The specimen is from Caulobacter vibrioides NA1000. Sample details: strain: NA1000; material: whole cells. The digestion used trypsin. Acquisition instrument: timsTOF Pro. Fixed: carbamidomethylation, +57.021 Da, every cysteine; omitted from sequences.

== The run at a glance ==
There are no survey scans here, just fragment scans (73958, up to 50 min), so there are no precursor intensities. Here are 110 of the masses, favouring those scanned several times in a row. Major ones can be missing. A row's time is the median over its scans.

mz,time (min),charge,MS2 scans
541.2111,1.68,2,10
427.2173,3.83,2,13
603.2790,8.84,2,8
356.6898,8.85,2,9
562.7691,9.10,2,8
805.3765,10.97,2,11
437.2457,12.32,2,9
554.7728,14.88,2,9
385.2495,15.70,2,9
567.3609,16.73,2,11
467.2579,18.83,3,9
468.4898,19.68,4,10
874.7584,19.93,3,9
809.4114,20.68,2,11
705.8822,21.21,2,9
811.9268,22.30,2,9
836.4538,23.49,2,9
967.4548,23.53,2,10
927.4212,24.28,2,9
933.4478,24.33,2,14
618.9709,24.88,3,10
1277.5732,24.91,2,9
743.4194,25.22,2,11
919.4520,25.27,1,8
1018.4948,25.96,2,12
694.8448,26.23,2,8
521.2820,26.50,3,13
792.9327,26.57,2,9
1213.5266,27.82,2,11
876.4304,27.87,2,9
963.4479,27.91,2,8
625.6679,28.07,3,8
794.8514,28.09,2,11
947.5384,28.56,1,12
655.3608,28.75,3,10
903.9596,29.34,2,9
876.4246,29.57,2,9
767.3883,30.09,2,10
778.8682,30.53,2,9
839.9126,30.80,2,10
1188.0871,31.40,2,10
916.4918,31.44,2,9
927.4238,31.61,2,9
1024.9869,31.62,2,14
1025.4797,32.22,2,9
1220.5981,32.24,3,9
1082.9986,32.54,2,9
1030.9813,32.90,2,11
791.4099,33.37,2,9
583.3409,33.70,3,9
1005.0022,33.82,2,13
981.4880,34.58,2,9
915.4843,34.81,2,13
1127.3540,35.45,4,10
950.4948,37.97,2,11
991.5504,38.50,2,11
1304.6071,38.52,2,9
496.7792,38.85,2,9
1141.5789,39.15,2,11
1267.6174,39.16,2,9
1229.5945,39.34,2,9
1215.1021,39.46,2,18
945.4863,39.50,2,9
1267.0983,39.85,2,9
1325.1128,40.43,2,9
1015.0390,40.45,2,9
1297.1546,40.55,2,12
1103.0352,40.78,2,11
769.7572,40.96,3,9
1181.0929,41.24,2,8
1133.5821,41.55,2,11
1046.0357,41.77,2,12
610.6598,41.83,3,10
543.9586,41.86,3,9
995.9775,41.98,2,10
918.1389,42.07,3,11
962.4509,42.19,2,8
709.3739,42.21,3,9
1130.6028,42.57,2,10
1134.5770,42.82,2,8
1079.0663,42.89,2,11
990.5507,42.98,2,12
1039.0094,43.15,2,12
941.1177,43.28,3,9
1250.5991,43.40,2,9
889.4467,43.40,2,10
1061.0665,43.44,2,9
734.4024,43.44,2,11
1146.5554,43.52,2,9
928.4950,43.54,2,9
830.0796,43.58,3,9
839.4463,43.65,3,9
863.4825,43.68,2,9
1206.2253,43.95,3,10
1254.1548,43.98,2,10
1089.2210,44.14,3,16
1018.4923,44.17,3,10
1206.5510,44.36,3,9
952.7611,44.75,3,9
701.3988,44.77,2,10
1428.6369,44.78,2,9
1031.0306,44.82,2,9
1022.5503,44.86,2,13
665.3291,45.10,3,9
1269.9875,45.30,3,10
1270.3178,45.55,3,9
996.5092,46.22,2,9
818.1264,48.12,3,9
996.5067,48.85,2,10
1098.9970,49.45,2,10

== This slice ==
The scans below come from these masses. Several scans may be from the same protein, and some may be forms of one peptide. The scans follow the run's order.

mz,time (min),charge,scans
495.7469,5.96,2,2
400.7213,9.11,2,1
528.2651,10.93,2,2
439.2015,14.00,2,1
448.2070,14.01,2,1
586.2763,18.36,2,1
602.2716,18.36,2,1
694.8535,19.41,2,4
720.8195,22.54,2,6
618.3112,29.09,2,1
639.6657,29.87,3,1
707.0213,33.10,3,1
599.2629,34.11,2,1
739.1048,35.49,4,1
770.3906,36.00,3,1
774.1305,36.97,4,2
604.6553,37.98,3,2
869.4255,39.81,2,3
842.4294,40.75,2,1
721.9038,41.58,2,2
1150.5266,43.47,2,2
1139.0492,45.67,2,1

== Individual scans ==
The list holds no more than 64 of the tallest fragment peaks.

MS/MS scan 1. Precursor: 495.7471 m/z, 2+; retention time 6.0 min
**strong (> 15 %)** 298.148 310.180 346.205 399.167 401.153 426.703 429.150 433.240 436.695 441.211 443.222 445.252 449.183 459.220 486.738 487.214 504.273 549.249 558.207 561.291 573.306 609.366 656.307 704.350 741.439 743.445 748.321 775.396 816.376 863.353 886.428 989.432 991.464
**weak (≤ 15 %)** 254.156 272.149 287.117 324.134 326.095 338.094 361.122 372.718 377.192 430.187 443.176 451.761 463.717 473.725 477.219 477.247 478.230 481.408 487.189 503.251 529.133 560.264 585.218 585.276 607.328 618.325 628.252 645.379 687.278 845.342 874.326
First choice: SQAEAASQAK (very high)
Source protein: histidine kinase (CCNA_00760, A0A0H3C5H6)
Fragment ions:
ion	m/z
y3	346.205
y4	433.240
y9-H2O++	443.222
a5	459.220
p-H2O++	486.738
b5	487.214
y5	504.273
b7-NH3	628.252
y7	704.350
y8	775.396
y9-NH3	886.428

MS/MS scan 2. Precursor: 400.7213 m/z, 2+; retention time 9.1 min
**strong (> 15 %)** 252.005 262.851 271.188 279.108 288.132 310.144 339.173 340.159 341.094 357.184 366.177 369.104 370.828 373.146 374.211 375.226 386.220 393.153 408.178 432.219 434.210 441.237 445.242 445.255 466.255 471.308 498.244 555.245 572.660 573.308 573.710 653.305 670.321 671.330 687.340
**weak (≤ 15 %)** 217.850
First choice: INQAQAR (very high)
Source protein: histidine kinase (CCNA_00760, A0A0H3C5H6)
Fragment ions:
ion	m/z
b3-NH3	339.173
y3-NH3	357.184
y3	374.211
y4	445.255
y5	573.308
y6-NH3	670.321
y6	687.340

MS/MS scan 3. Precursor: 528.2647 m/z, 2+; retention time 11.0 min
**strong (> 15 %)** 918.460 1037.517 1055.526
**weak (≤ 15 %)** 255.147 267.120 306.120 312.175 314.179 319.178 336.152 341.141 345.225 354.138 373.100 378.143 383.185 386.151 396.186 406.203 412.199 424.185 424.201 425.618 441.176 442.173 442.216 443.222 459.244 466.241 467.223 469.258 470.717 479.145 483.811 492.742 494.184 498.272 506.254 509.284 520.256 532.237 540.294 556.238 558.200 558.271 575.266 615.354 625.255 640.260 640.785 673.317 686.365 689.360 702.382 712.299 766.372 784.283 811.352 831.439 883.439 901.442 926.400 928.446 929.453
First choice: HSQ[Deamidated]SAQAVAR (very high)
Source protein: L-methionine gamma-lyase (CCNA_03271, A0A0H3CCV9)
Fragment ions:
ion	m/z
y3	345.225
b3	354.138
b4	441.176
y6	615.354
b6	640.260
y7	702.382
y8	831.439
y9-NH3	901.442
y9	918.460

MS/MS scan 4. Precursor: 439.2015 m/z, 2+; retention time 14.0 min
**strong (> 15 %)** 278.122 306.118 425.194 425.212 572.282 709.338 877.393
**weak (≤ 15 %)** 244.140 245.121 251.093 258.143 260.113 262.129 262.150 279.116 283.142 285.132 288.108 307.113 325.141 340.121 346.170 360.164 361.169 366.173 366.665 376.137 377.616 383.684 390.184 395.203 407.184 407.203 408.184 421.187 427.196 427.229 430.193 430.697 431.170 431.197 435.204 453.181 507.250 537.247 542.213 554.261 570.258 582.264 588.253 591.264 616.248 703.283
First choice: [Glu->pyro-Glu]-EGHFYSR (high)
Source protein: L-methionine gamma-lyase (CCNA_03271, A0A0H3CCV9)
Fragment ions:
ion	m/z
y2-H2O	244.140
y2-NH3	245.121
y2	262.150
a3	278.122
HF internal	285.132
b3-H2O	288.108
b3	306.118
y5-H2O++	346.170
y6++	383.684
y3-H2O	407.203
y3-NH3	408.184
a4	425.194
y3	425.212
p-H2O++	430.193
p-H2O++ isotope	430.697
b4	453.181
y4	572.282
a5	588.253
b5	616.248
b6	703.283
y5	709.338
p	877.393

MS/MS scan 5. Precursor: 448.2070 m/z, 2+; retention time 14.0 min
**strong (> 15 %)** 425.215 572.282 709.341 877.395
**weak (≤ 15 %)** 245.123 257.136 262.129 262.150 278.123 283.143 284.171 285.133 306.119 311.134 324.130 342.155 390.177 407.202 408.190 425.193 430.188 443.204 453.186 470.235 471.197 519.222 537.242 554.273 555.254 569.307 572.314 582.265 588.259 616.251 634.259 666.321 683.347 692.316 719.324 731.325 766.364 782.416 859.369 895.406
Against scan 4, this peptide measures about 18.01 Da heavier. Recurring here: that scan's y2, y3, y4 and y5. Moved by the same mass: scan 4's b3 to 324.130, b4 to 471.197, b5 to 634.259.
First choice: EGHFYSR (very high)
Source protein: L-methionine gamma-lyase (CCNA_03271, A0A0H3CCV9)
Fragment ions:
ion	m/z
y2-NH3	245.123
y2	262.150
HF internal	285.133
b3-H2O	306.119
b3	324.130
GHF internal	342.155
y3-H2O	407.202
y3-NH3	408.190
y3	425.215
a4	443.204
b4-H2O	453.186
b4	471.197
y4-H2O	554.273
y4-NH3	555.254
y4	572.282
b5-H2O	616.251
b5	634.259
y5-NH3	692.316
y5	709.341
y6	766.364
p	895.406
Apparently also in the isolation window: IVNVGEHK, 2+, precursor 448.25. Ions: y2 284.171, y4 470.235, y5 569.307, y6 683.347, y7 782.416

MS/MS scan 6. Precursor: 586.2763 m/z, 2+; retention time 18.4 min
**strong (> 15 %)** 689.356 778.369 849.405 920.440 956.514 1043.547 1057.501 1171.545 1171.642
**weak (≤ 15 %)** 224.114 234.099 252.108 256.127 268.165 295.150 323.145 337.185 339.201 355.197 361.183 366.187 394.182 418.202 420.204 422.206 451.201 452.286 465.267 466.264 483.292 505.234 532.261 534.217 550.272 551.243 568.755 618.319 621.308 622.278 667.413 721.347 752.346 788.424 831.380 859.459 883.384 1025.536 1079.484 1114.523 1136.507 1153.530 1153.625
First choice: GGHAAGVAMMNR (very high)
Source protein: L-methionine gamma-lyase (CCNA_03271, A0A0H3CCV9)
Fragment ions:
ion	m/z
a3	224.114
b3-H2O	234.099
b3	252.108
a4	295.150
b4	323.145
a5	366.187
b5	394.182
y3	420.204
b6	451.201
b7-H2O	532.261
y4-NH3	534.217
b7	550.272
y4	551.243
b8	621.308
y5	622.278
y6	721.347
b9	752.346
y7	778.369
y8	849.405
b10	883.384
y9	920.440
y10	1057.501
y11	1114.523
p	1171.545
Apparently also in the isolation window: KSPAVALSGGER, 2+, precursor 586.32. Ions: y3 361.183, y4 418.202, b5 483.292, y5 505.234, y6 618.319, b7 667.413, y7 689.356, y8 788.424, y9 859.459, y10 956.514, y11 1043.547

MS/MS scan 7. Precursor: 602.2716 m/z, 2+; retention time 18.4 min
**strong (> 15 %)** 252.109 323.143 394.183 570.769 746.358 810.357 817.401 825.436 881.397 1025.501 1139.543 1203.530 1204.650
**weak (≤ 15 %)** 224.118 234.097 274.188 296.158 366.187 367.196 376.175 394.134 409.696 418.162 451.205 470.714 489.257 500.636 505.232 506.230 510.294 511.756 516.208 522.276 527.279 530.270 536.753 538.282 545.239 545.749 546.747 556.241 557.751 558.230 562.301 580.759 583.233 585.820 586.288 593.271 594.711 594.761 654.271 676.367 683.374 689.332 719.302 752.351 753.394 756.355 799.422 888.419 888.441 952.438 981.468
Compared with scan 6, this peptide measures about 31.99 Da heavier. Shared peaks include scan 6's b3, b4, b5 and b6. Moved by the same mass: that scan's y4 to 583.233, y5 to 654.271, y7 to 810.357, y8 to 881.397, y9 to 952.438.
First choice: GGHAAGVAM[Oxidation]M[Oxidation]NR (very high)
Source protein: L-methionine gamma-lyase (CCNA_03271, A0A0H3CCV9)
Fragment ions:
ion	m/z
b3-H2O	234.097
b3	252.109
b4	323.143
a5	366.187
b5-H2O	376.175
b5	394.183
b6	451.205
y4	583.233
p-H2O++	593.271
y5	654.271
y7-CH4SO	746.358
y7	810.357
y8-CH4SO	817.401
y8	881.397
y9-CH4SO	888.441
y9	952.438
y10-CH4SO	1025.501
p	1203.530

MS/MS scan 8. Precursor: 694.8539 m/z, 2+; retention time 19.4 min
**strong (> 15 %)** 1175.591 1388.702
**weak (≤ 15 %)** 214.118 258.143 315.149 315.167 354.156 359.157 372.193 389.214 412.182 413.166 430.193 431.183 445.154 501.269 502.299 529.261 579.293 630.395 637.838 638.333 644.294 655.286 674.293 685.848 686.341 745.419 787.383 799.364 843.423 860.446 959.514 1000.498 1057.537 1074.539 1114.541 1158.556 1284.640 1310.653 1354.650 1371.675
First choice: NVTDVDDKINQK (very high)
Source protein: Cysteine--tRNA ligase (cysS, B8GZS3)
Fragment ions:
ion	m/z
b2	214.118
y2-NH3	258.143
b3	315.167
DDK internal	359.157
y3-NH3	372.193
y3	389.214
b4-H2O	412.182
b4-NH3	413.166
b4	430.193
DVDD internal	445.154
a5	501.269
y4	502.299
b5	529.261
y10-H2O++	579.293
y5	630.395
y11++	637.838
b6	644.294
p-H2O++	685.848
p-NH3++	686.341
y6	745.419
y7-NH3	843.423
y7	860.446
y8	959.514
b9	1000.498
y9	1074.539
b10	1114.541
y10-NH3	1158.556
y10	1175.591
p	1388.702

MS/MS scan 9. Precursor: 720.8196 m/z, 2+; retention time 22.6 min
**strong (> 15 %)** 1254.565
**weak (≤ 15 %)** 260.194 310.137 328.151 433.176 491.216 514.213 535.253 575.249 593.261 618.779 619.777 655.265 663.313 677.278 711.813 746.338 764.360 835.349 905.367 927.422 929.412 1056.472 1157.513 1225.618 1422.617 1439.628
First choice: [Gln->pyro-Glu]-QMAAGGGMM[Oxidation]AFELK (very low); else [Gln->pyro-Glu]-QMAAGGGM[Oxidation]MAFELK (very low)
Source protein: L-methionine gamma-lyase (CCNA_03271, A0A0H3CCV9), if the peptide is right
Fragment ions under the best match:
ion	m/z
y2	260.194
p-H2O++	711.813
y10	1056.472

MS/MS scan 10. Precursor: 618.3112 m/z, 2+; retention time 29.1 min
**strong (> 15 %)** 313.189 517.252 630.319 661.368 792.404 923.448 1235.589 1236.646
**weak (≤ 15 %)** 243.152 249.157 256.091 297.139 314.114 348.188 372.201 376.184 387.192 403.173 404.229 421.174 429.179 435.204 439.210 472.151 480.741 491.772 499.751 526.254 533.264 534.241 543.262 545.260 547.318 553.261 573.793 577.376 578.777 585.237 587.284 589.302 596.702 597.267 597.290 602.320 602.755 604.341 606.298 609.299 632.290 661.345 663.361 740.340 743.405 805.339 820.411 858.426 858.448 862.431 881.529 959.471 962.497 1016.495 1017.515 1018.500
First choice: LAQMMGGSVSVR (high)
Source protein: histidine kinase (CCNA_00760, A0A0H3C5H6)
Fragment ions:
ion	m/z
b3	313.189
y10-H2O++	517.252
y10++	526.254
y5	547.318
y11-NH3++	553.261
y6	604.341
p-H2O++	609.299
b6	632.290
y7	661.368
y8	792.404
y9	923.448

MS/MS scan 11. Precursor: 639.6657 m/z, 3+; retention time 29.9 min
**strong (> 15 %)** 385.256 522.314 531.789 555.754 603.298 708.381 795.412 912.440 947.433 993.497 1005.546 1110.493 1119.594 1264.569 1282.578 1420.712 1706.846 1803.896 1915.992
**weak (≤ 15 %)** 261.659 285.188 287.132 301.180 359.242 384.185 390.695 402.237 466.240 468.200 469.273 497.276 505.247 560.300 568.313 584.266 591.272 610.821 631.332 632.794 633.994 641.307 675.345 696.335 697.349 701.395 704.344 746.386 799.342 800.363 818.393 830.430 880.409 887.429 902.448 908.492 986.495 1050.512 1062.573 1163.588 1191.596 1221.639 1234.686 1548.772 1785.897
First choice: LPSAGAAETGGPLSGEHPLR (very high)
Source protein: histidine kinase (CCNA_00760, A0A0H3C5H6)
Fragment ions:
ion	m/z
y4++	261.659
PSAGA internal	384.185
y3	385.256
b6	497.276
y4	522.314
y10++	531.789
y11++	560.300
b7	568.313
y12++	610.821
p-NH3+++	633.994
y13++	675.345
b8	697.349
y6	708.381
y15++	746.386
y7	795.412
y19++	902.448
y8	908.492
b11	912.440
y9	1005.546
y10	1062.573
y11	1119.594
b14-H2O	1191.596
y14	1420.712
y16	1548.772
y18	1706.846
y19-H2O	1785.897
y19	1803.896

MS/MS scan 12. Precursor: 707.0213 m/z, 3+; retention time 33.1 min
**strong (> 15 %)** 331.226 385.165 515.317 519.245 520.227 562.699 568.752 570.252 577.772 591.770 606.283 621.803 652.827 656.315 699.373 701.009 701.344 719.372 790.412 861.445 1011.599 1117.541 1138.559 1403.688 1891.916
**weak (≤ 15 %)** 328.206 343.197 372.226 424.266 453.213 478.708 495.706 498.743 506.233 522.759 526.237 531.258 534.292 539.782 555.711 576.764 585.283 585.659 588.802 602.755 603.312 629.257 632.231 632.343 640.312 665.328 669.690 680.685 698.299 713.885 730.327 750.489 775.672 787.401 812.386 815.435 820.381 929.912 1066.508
First choice: QVDM[Oxidation]TRPETLAAAISDQTR (high)
Source protein: L-methionine gamma-lyase (CCNA_03271, A0A0H3CCV9)
Fragment ions:
ion	m/z
AAIS internal	343.197
b8-NH3++	478.708
y4	519.245
b10-H2O++	585.283
y5	606.283
b12-H2O++	656.315
b12++	665.328
p-H2O+++	701.009
p-NH3+++	701.344
y6	719.372
b6-NH3	730.327
y7	790.412
y15++	815.435
y8	861.445
y17	1891.916

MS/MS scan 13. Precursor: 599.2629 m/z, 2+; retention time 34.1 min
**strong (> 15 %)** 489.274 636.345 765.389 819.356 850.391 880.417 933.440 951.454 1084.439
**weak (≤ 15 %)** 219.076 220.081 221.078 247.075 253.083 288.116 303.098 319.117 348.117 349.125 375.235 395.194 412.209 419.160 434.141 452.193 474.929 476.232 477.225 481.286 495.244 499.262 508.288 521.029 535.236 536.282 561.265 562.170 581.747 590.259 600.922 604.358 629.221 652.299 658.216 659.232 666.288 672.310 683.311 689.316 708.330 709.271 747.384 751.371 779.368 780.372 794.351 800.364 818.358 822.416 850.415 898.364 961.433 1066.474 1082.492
First choice: DMADEFNISR (very high)
Source protein: GntR-family transcriptional regulator (CCNA_00454, A0A0H3C5X5)
Fragment ions:
ion	m/z
b2	247.075
y3	375.235
y8++	476.232
y4	489.274
p-H2O++	590.259
y5	636.345
y6-H2O	747.384
y6	765.389
y7	880.417
y8-H2O	933.440
y8	951.454
y9	1082.492

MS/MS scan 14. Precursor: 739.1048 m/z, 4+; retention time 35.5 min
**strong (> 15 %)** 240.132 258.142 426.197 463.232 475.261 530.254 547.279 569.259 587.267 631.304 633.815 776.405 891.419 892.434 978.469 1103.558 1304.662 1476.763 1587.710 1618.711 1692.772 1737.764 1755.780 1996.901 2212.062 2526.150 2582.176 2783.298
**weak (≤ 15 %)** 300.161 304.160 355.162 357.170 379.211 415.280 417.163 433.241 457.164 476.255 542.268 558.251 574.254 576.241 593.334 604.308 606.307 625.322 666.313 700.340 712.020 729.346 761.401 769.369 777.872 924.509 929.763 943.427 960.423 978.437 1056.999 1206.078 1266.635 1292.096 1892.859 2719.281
First choice: AVSLGDAETLIQHPASM[Oxidation]THSPYTPEER (very high)
Source protein: L-methionine gamma-lyase (CCNA_03271, A0A0H3CCV9)
Fragment ions:
ion	m/z
b3-H2O	240.132
b3	258.142
y2	304.160
IQH internal	379.211
DAET internal	417.163
y4	530.254
y9++	558.251
y5	631.304
y17+++	666.313
y7	891.419
y8	978.437
y21++	1206.078
y23++	1292.096
y14	1618.711
y15-H2O	1737.764
y15	1755.780
y17	1996.901
y22	2526.150
y25-CH4SO	2719.281
y25	2783.298
Apparently also in the isolation window: LVYGGGGVGLMGATAR, 2+, precursor 739.89. Ions: b4 433.241, y5 475.261, b7 604.308, y8 776.405, y13 1103.558, b15 1304.662

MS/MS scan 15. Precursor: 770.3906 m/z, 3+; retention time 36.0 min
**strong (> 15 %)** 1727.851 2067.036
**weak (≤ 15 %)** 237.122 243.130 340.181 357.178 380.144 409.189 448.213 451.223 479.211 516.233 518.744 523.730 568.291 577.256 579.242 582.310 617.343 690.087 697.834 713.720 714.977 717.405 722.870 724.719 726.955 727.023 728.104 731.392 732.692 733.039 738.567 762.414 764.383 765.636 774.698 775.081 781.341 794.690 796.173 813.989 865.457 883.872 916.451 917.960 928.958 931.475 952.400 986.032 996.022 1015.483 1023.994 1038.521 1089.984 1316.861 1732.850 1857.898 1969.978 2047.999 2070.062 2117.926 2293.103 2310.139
First choice: LEPLEPGEREQVELLEESGR (high)
Source protein: histidine kinase (CCNA_00760, A0A0H3C5H6)
Fragment ions:
ion	m/z
b2	243.130
b3	340.181
EQV internal	357.178
y4	448.213
y5	577.256
b5	582.310
y12++	722.870
y19+++	732.692
p-H2O+++	764.383
y16++	928.958
b16++	931.475
y15	1727.851
y17	1969.978
y18	2067.036

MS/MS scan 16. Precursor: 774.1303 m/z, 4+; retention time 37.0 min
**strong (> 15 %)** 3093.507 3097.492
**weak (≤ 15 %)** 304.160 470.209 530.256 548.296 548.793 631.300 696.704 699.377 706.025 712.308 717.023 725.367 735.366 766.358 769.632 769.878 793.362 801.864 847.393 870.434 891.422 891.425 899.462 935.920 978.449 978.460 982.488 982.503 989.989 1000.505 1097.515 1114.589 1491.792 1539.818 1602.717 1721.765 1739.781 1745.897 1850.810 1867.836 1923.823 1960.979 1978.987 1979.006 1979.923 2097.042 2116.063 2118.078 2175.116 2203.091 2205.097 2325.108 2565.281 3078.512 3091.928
Relative to scan 14, this peptide measures about 140.10 Da heavier. The peaks in common include that scan's y2, y4, y5, y7 and y8.
First choice: RAVSLGDAETLIQHPASMTHSPYTPEER (high)
Source protein: L-methionine gamma-lyase (CCNA_03271, A0A0H3CCV9)
Fragment ions:
ion	m/z
y2	304.160
y4	530.256
b11-H2O++	548.296
b11-H2O++ isotope	548.793
y5	631.300
b7	699.377
b20+++	706.025
p-H2O++++	769.632
p-NH3++++	769.878
y14++	801.864
y7	891.422
b9	899.462
y8	978.449
b10-H2O	982.488
b10	1000.505
b14	1491.792
y14	1602.717
y15-H2O	1721.765
y15	1739.781
y16-NH3	1850.810
y16	1867.836
b19-H2O	1960.979
b19	1979.006
b20	2116.063
b21	2203.091
p	3093.507

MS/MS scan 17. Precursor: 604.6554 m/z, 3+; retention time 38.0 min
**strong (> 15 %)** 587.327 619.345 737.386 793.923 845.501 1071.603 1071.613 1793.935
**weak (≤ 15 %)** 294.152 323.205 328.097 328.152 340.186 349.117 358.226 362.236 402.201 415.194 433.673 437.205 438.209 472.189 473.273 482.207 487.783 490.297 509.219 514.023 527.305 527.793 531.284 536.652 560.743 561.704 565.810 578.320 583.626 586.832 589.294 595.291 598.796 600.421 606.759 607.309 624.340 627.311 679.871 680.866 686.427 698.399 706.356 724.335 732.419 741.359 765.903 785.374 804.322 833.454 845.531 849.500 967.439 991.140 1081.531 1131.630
First choice: QPLDWTPELLEQSKK (very high)
Source protein: Cysteine--tRNA ligase (cysS, B8GZS3)
Fragment ions:
ion	m/z
TPE internal	328.152
PEL internal	340.186
y3	362.236
LDW internal	415.194
b4-NH3	437.205
y4-NH3	473.273
y8++	487.783
y4	490.297
y9-H2O++	527.305
y9-NH3++	527.793
y10-NH3++	578.320
y10++	586.832
y5	619.345
y11++	679.871
b6-NH3	724.335
y6	732.419
y12++	737.386
b6	741.359
y13++	793.923
y14-H2O++	833.454
y7	845.501
b8	967.439
y9	1071.603

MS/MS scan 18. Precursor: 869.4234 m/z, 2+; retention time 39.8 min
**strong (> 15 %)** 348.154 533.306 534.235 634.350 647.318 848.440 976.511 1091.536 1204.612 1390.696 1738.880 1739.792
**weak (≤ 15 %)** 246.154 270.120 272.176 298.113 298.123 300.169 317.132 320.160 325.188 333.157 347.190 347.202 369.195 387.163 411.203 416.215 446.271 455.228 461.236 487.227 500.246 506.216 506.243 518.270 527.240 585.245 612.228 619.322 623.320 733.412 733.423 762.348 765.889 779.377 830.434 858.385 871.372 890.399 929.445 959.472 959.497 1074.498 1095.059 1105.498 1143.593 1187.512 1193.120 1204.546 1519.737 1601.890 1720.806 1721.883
First choice: FAEWLDQDVTSVTAR (very high)
Source protein: histidine kinase (CCNA_00760, A0A0H3C5H6)
Fragment ions:
ion	m/z
y2	246.154
WL-CO internal	272.176
WL internal	300.169
a3	320.160
y3	347.202
b3	348.154
AEW internal	387.163
y8-NH3++	416.215
y4	446.271
AEWL internal	500.246
a4	506.243
y5	533.306
b4	534.235
a5	619.322
y6	634.350
b5	647.318
y7	733.423
b6	762.348
y8-H2O	830.434
y8	848.440
b7	890.399
y9-NH3	959.472
y9	976.511
y10-NH3	1074.498
y10	1091.536
y11	1204.612
y12	1390.696
y13	1519.737

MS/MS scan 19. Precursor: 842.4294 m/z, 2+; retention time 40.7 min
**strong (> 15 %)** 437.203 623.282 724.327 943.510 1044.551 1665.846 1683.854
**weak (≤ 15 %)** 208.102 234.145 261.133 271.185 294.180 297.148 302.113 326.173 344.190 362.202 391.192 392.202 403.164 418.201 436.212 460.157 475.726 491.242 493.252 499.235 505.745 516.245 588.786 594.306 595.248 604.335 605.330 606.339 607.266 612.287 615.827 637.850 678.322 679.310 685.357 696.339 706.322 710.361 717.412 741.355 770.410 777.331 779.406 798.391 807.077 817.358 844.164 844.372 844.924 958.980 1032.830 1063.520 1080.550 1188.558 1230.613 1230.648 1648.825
Against scan 17, the neutral mass is about 128.10 Da lighter. Recurring here: scan 17's b6. Moved by the same mass, divided by the ion's charge: scan 17's y4 to 362.202 (y3 here), y5 to 491.242 (y4 here), y7 to 717.412 (y6 here), y9 to 943.510 (y8 here), y11++ to 615.827 (y10++ here).
First choice: QPLDWTPELLEQSK (very high)
Source protein: Cysteine--tRNA ligase (cysS, B8GZS3)
Fragment ions:
ion	m/z
y2	234.145
PLD internal	326.173
y3-H2O	344.190
y3	362.202
DWT internal	403.164
b4-H2O	436.212
b4-NH3	437.203
y4	491.242
LDWT internal	516.245
y5	604.335
y10++	615.827
b5-NH3	623.282
y6	717.412
b6-NH3	724.327
b6	741.355
y8	943.510
y9	1044.551
b9-NH3	1063.520
b9	1080.550
y10	1230.648
p	1683.854

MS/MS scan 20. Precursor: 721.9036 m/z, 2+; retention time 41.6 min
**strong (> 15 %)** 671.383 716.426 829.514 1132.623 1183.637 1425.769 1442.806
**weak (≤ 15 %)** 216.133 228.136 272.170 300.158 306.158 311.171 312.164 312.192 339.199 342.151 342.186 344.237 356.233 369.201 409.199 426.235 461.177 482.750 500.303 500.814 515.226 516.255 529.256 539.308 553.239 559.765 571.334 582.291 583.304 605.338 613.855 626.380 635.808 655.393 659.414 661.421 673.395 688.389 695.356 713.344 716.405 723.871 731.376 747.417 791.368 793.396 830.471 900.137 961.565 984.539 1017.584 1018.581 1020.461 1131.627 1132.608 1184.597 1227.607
First choice: TPLNGMLGLSQALK (very high)
Source protein: histidine kinase (CCNA_00760, A0A0H3C5H6)
Fragment ions:
ion	m/z
b3	312.192
b4	426.235
y12-H2O++	613.855
y6	659.414
y13++	671.383
y7	716.426
y8	829.514
y10	1017.584
y10 isotope	1018.581
y11	1131.627
b12	1183.637
p	1442.806

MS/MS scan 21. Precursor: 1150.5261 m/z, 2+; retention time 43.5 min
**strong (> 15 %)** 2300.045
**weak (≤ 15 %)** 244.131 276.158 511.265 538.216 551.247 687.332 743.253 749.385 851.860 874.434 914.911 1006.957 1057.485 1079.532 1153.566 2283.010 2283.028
First choice: TSVLANYWMHNGFLDMSGEK (high)
Source protein: Cysteine--tRNA ligase (cysS, B8GZS3)
Fragment ions:
ion	m/z
y2	276.158
y5	551.247
b7	749.385
y15++	914.911
y17++	1006.957
p	2300.045

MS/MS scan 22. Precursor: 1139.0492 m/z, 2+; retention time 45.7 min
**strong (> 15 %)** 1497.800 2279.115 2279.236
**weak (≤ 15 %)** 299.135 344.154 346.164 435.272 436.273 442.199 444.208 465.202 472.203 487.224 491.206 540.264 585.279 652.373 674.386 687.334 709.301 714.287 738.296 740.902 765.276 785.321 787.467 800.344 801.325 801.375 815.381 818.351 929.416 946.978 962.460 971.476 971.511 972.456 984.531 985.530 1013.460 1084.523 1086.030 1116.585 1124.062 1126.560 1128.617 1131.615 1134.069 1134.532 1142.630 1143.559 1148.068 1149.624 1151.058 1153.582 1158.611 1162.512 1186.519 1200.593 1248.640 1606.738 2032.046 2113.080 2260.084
First choice: AGDEVITDQTLYGCTFAFLR (high)
Source protein: L-methionine gamma-lyase (CCNA_03271, A0A0H3CCV9)
Fragment ions:
ion	m/z
y3	435.272
a5	444.208
b5	472.203
b6	585.279
b8	801.375
b9	929.416
y8	971.476
b10-NH3	1013.460
y9	1134.532
b11	1143.559

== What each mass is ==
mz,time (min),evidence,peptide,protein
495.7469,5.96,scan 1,SQAEAASQAK,histidine kinase (A0A0H3C5H6)
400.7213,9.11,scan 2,INQAQAR,histidine kinase (A0A0H3C5H6)
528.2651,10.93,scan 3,HSQ[Deamidated]SAQAVAR,L-methionine gamma-lyase (A0A0H3CCV9)
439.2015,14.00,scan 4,[Glu->pyro-Glu]-EGHFYSR,L-methionine gamma-lyase (A0A0H3CCV9)
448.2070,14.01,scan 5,EGHFYSR,L-methionine gamma-lyase (A0A0H3CCV9)
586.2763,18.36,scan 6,GGHAAGVAMMNR,L-methionine gamma-lyase (A0A0H3CCV9)
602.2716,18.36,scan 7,GGHAAGVAM[Oxidation]M[Oxidation]NR,L-methionine gamma-lyase (A0A0H3CCV9)
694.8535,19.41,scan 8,NVTDVDDKINQK,cysS
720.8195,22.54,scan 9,[Gln->pyro-Glu]-QMAAGGGMM[Oxidation]AFELK (only a guess),"L-methionine gamma-lyase (A0A0H3CCV9), if the peptide is right"
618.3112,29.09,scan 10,LAQMMGGSVSVR,histidine kinase (A0A0H3C5H6)
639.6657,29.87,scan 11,LPSAGAAETGGPLSGEHPLR,histidine kinase (A0A0H3C5H6)
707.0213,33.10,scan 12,QVDM[Oxidation]TRPETLAAAISDQTR,L-methionine gamma-lyase (A0A0H3CCV9)
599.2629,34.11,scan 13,DMADEFNISR,GntR-family transcriptional regulator (A0A0H3C5X5)
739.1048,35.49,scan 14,AVSLGDAETLIQHPASM[Oxidation]THSPYTPEER,L-methionine gamma-lyase (A0A0H3CCV9)
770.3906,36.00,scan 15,LEPLEPGEREQVELLEESGR,histidine kinase (A0A0H3C5H6)
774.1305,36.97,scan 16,RAVSLGDAETLIQHPASMTHSPYTPEER,L-methionine gamma-lyase (A0A0H3CCV9)
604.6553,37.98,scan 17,QPLDWTPELLEQSKK,cysS
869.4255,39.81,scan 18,FAEWLDQDVTSVTAR,histidine kinase (A0A0H3C5H6)
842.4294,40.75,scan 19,QPLDWTPELLEQSK,cysS
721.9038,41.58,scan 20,TPLNGMLGLSQALK,histidine kinase (A0A0H3C5H6)
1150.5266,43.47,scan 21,TSVLANYWMHNGFLDMSGEK,cysS
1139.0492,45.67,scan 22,AGDEVITDQTLYGCTFAFLR,L-methionine gamma-lyase (A0A0H3CCV9)

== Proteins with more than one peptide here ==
- Scans 1, 2, 10, 11, 15, 18 and 20: 7 peptides of histidine kinase (CCNA_00760, A0A0H3C5H6). These scans cover residues 4-18, 192-201, 214-247, 286-292, 401-412 and 429-448 of its 566 residues.
- Scans 3, 4, 5, 6, 7, 12, 14, 16 and 22: 7 peptides of L-methionine gamma-lyase (CCNA_03271, A0A0H3CCV9). These scans cover residues 53-59, 101-120, 132-150, 267-276, 318-329 and 335-362 of its 401 residues. Scan 9 may belong here too.
- Scans 8, 17, 19 and 21: 4 peptides of Cysteine--tRNA ligase (cysS, B8GZS3). These scans cover residues 69-80, 250-269 and 303-317 of its 463 residues.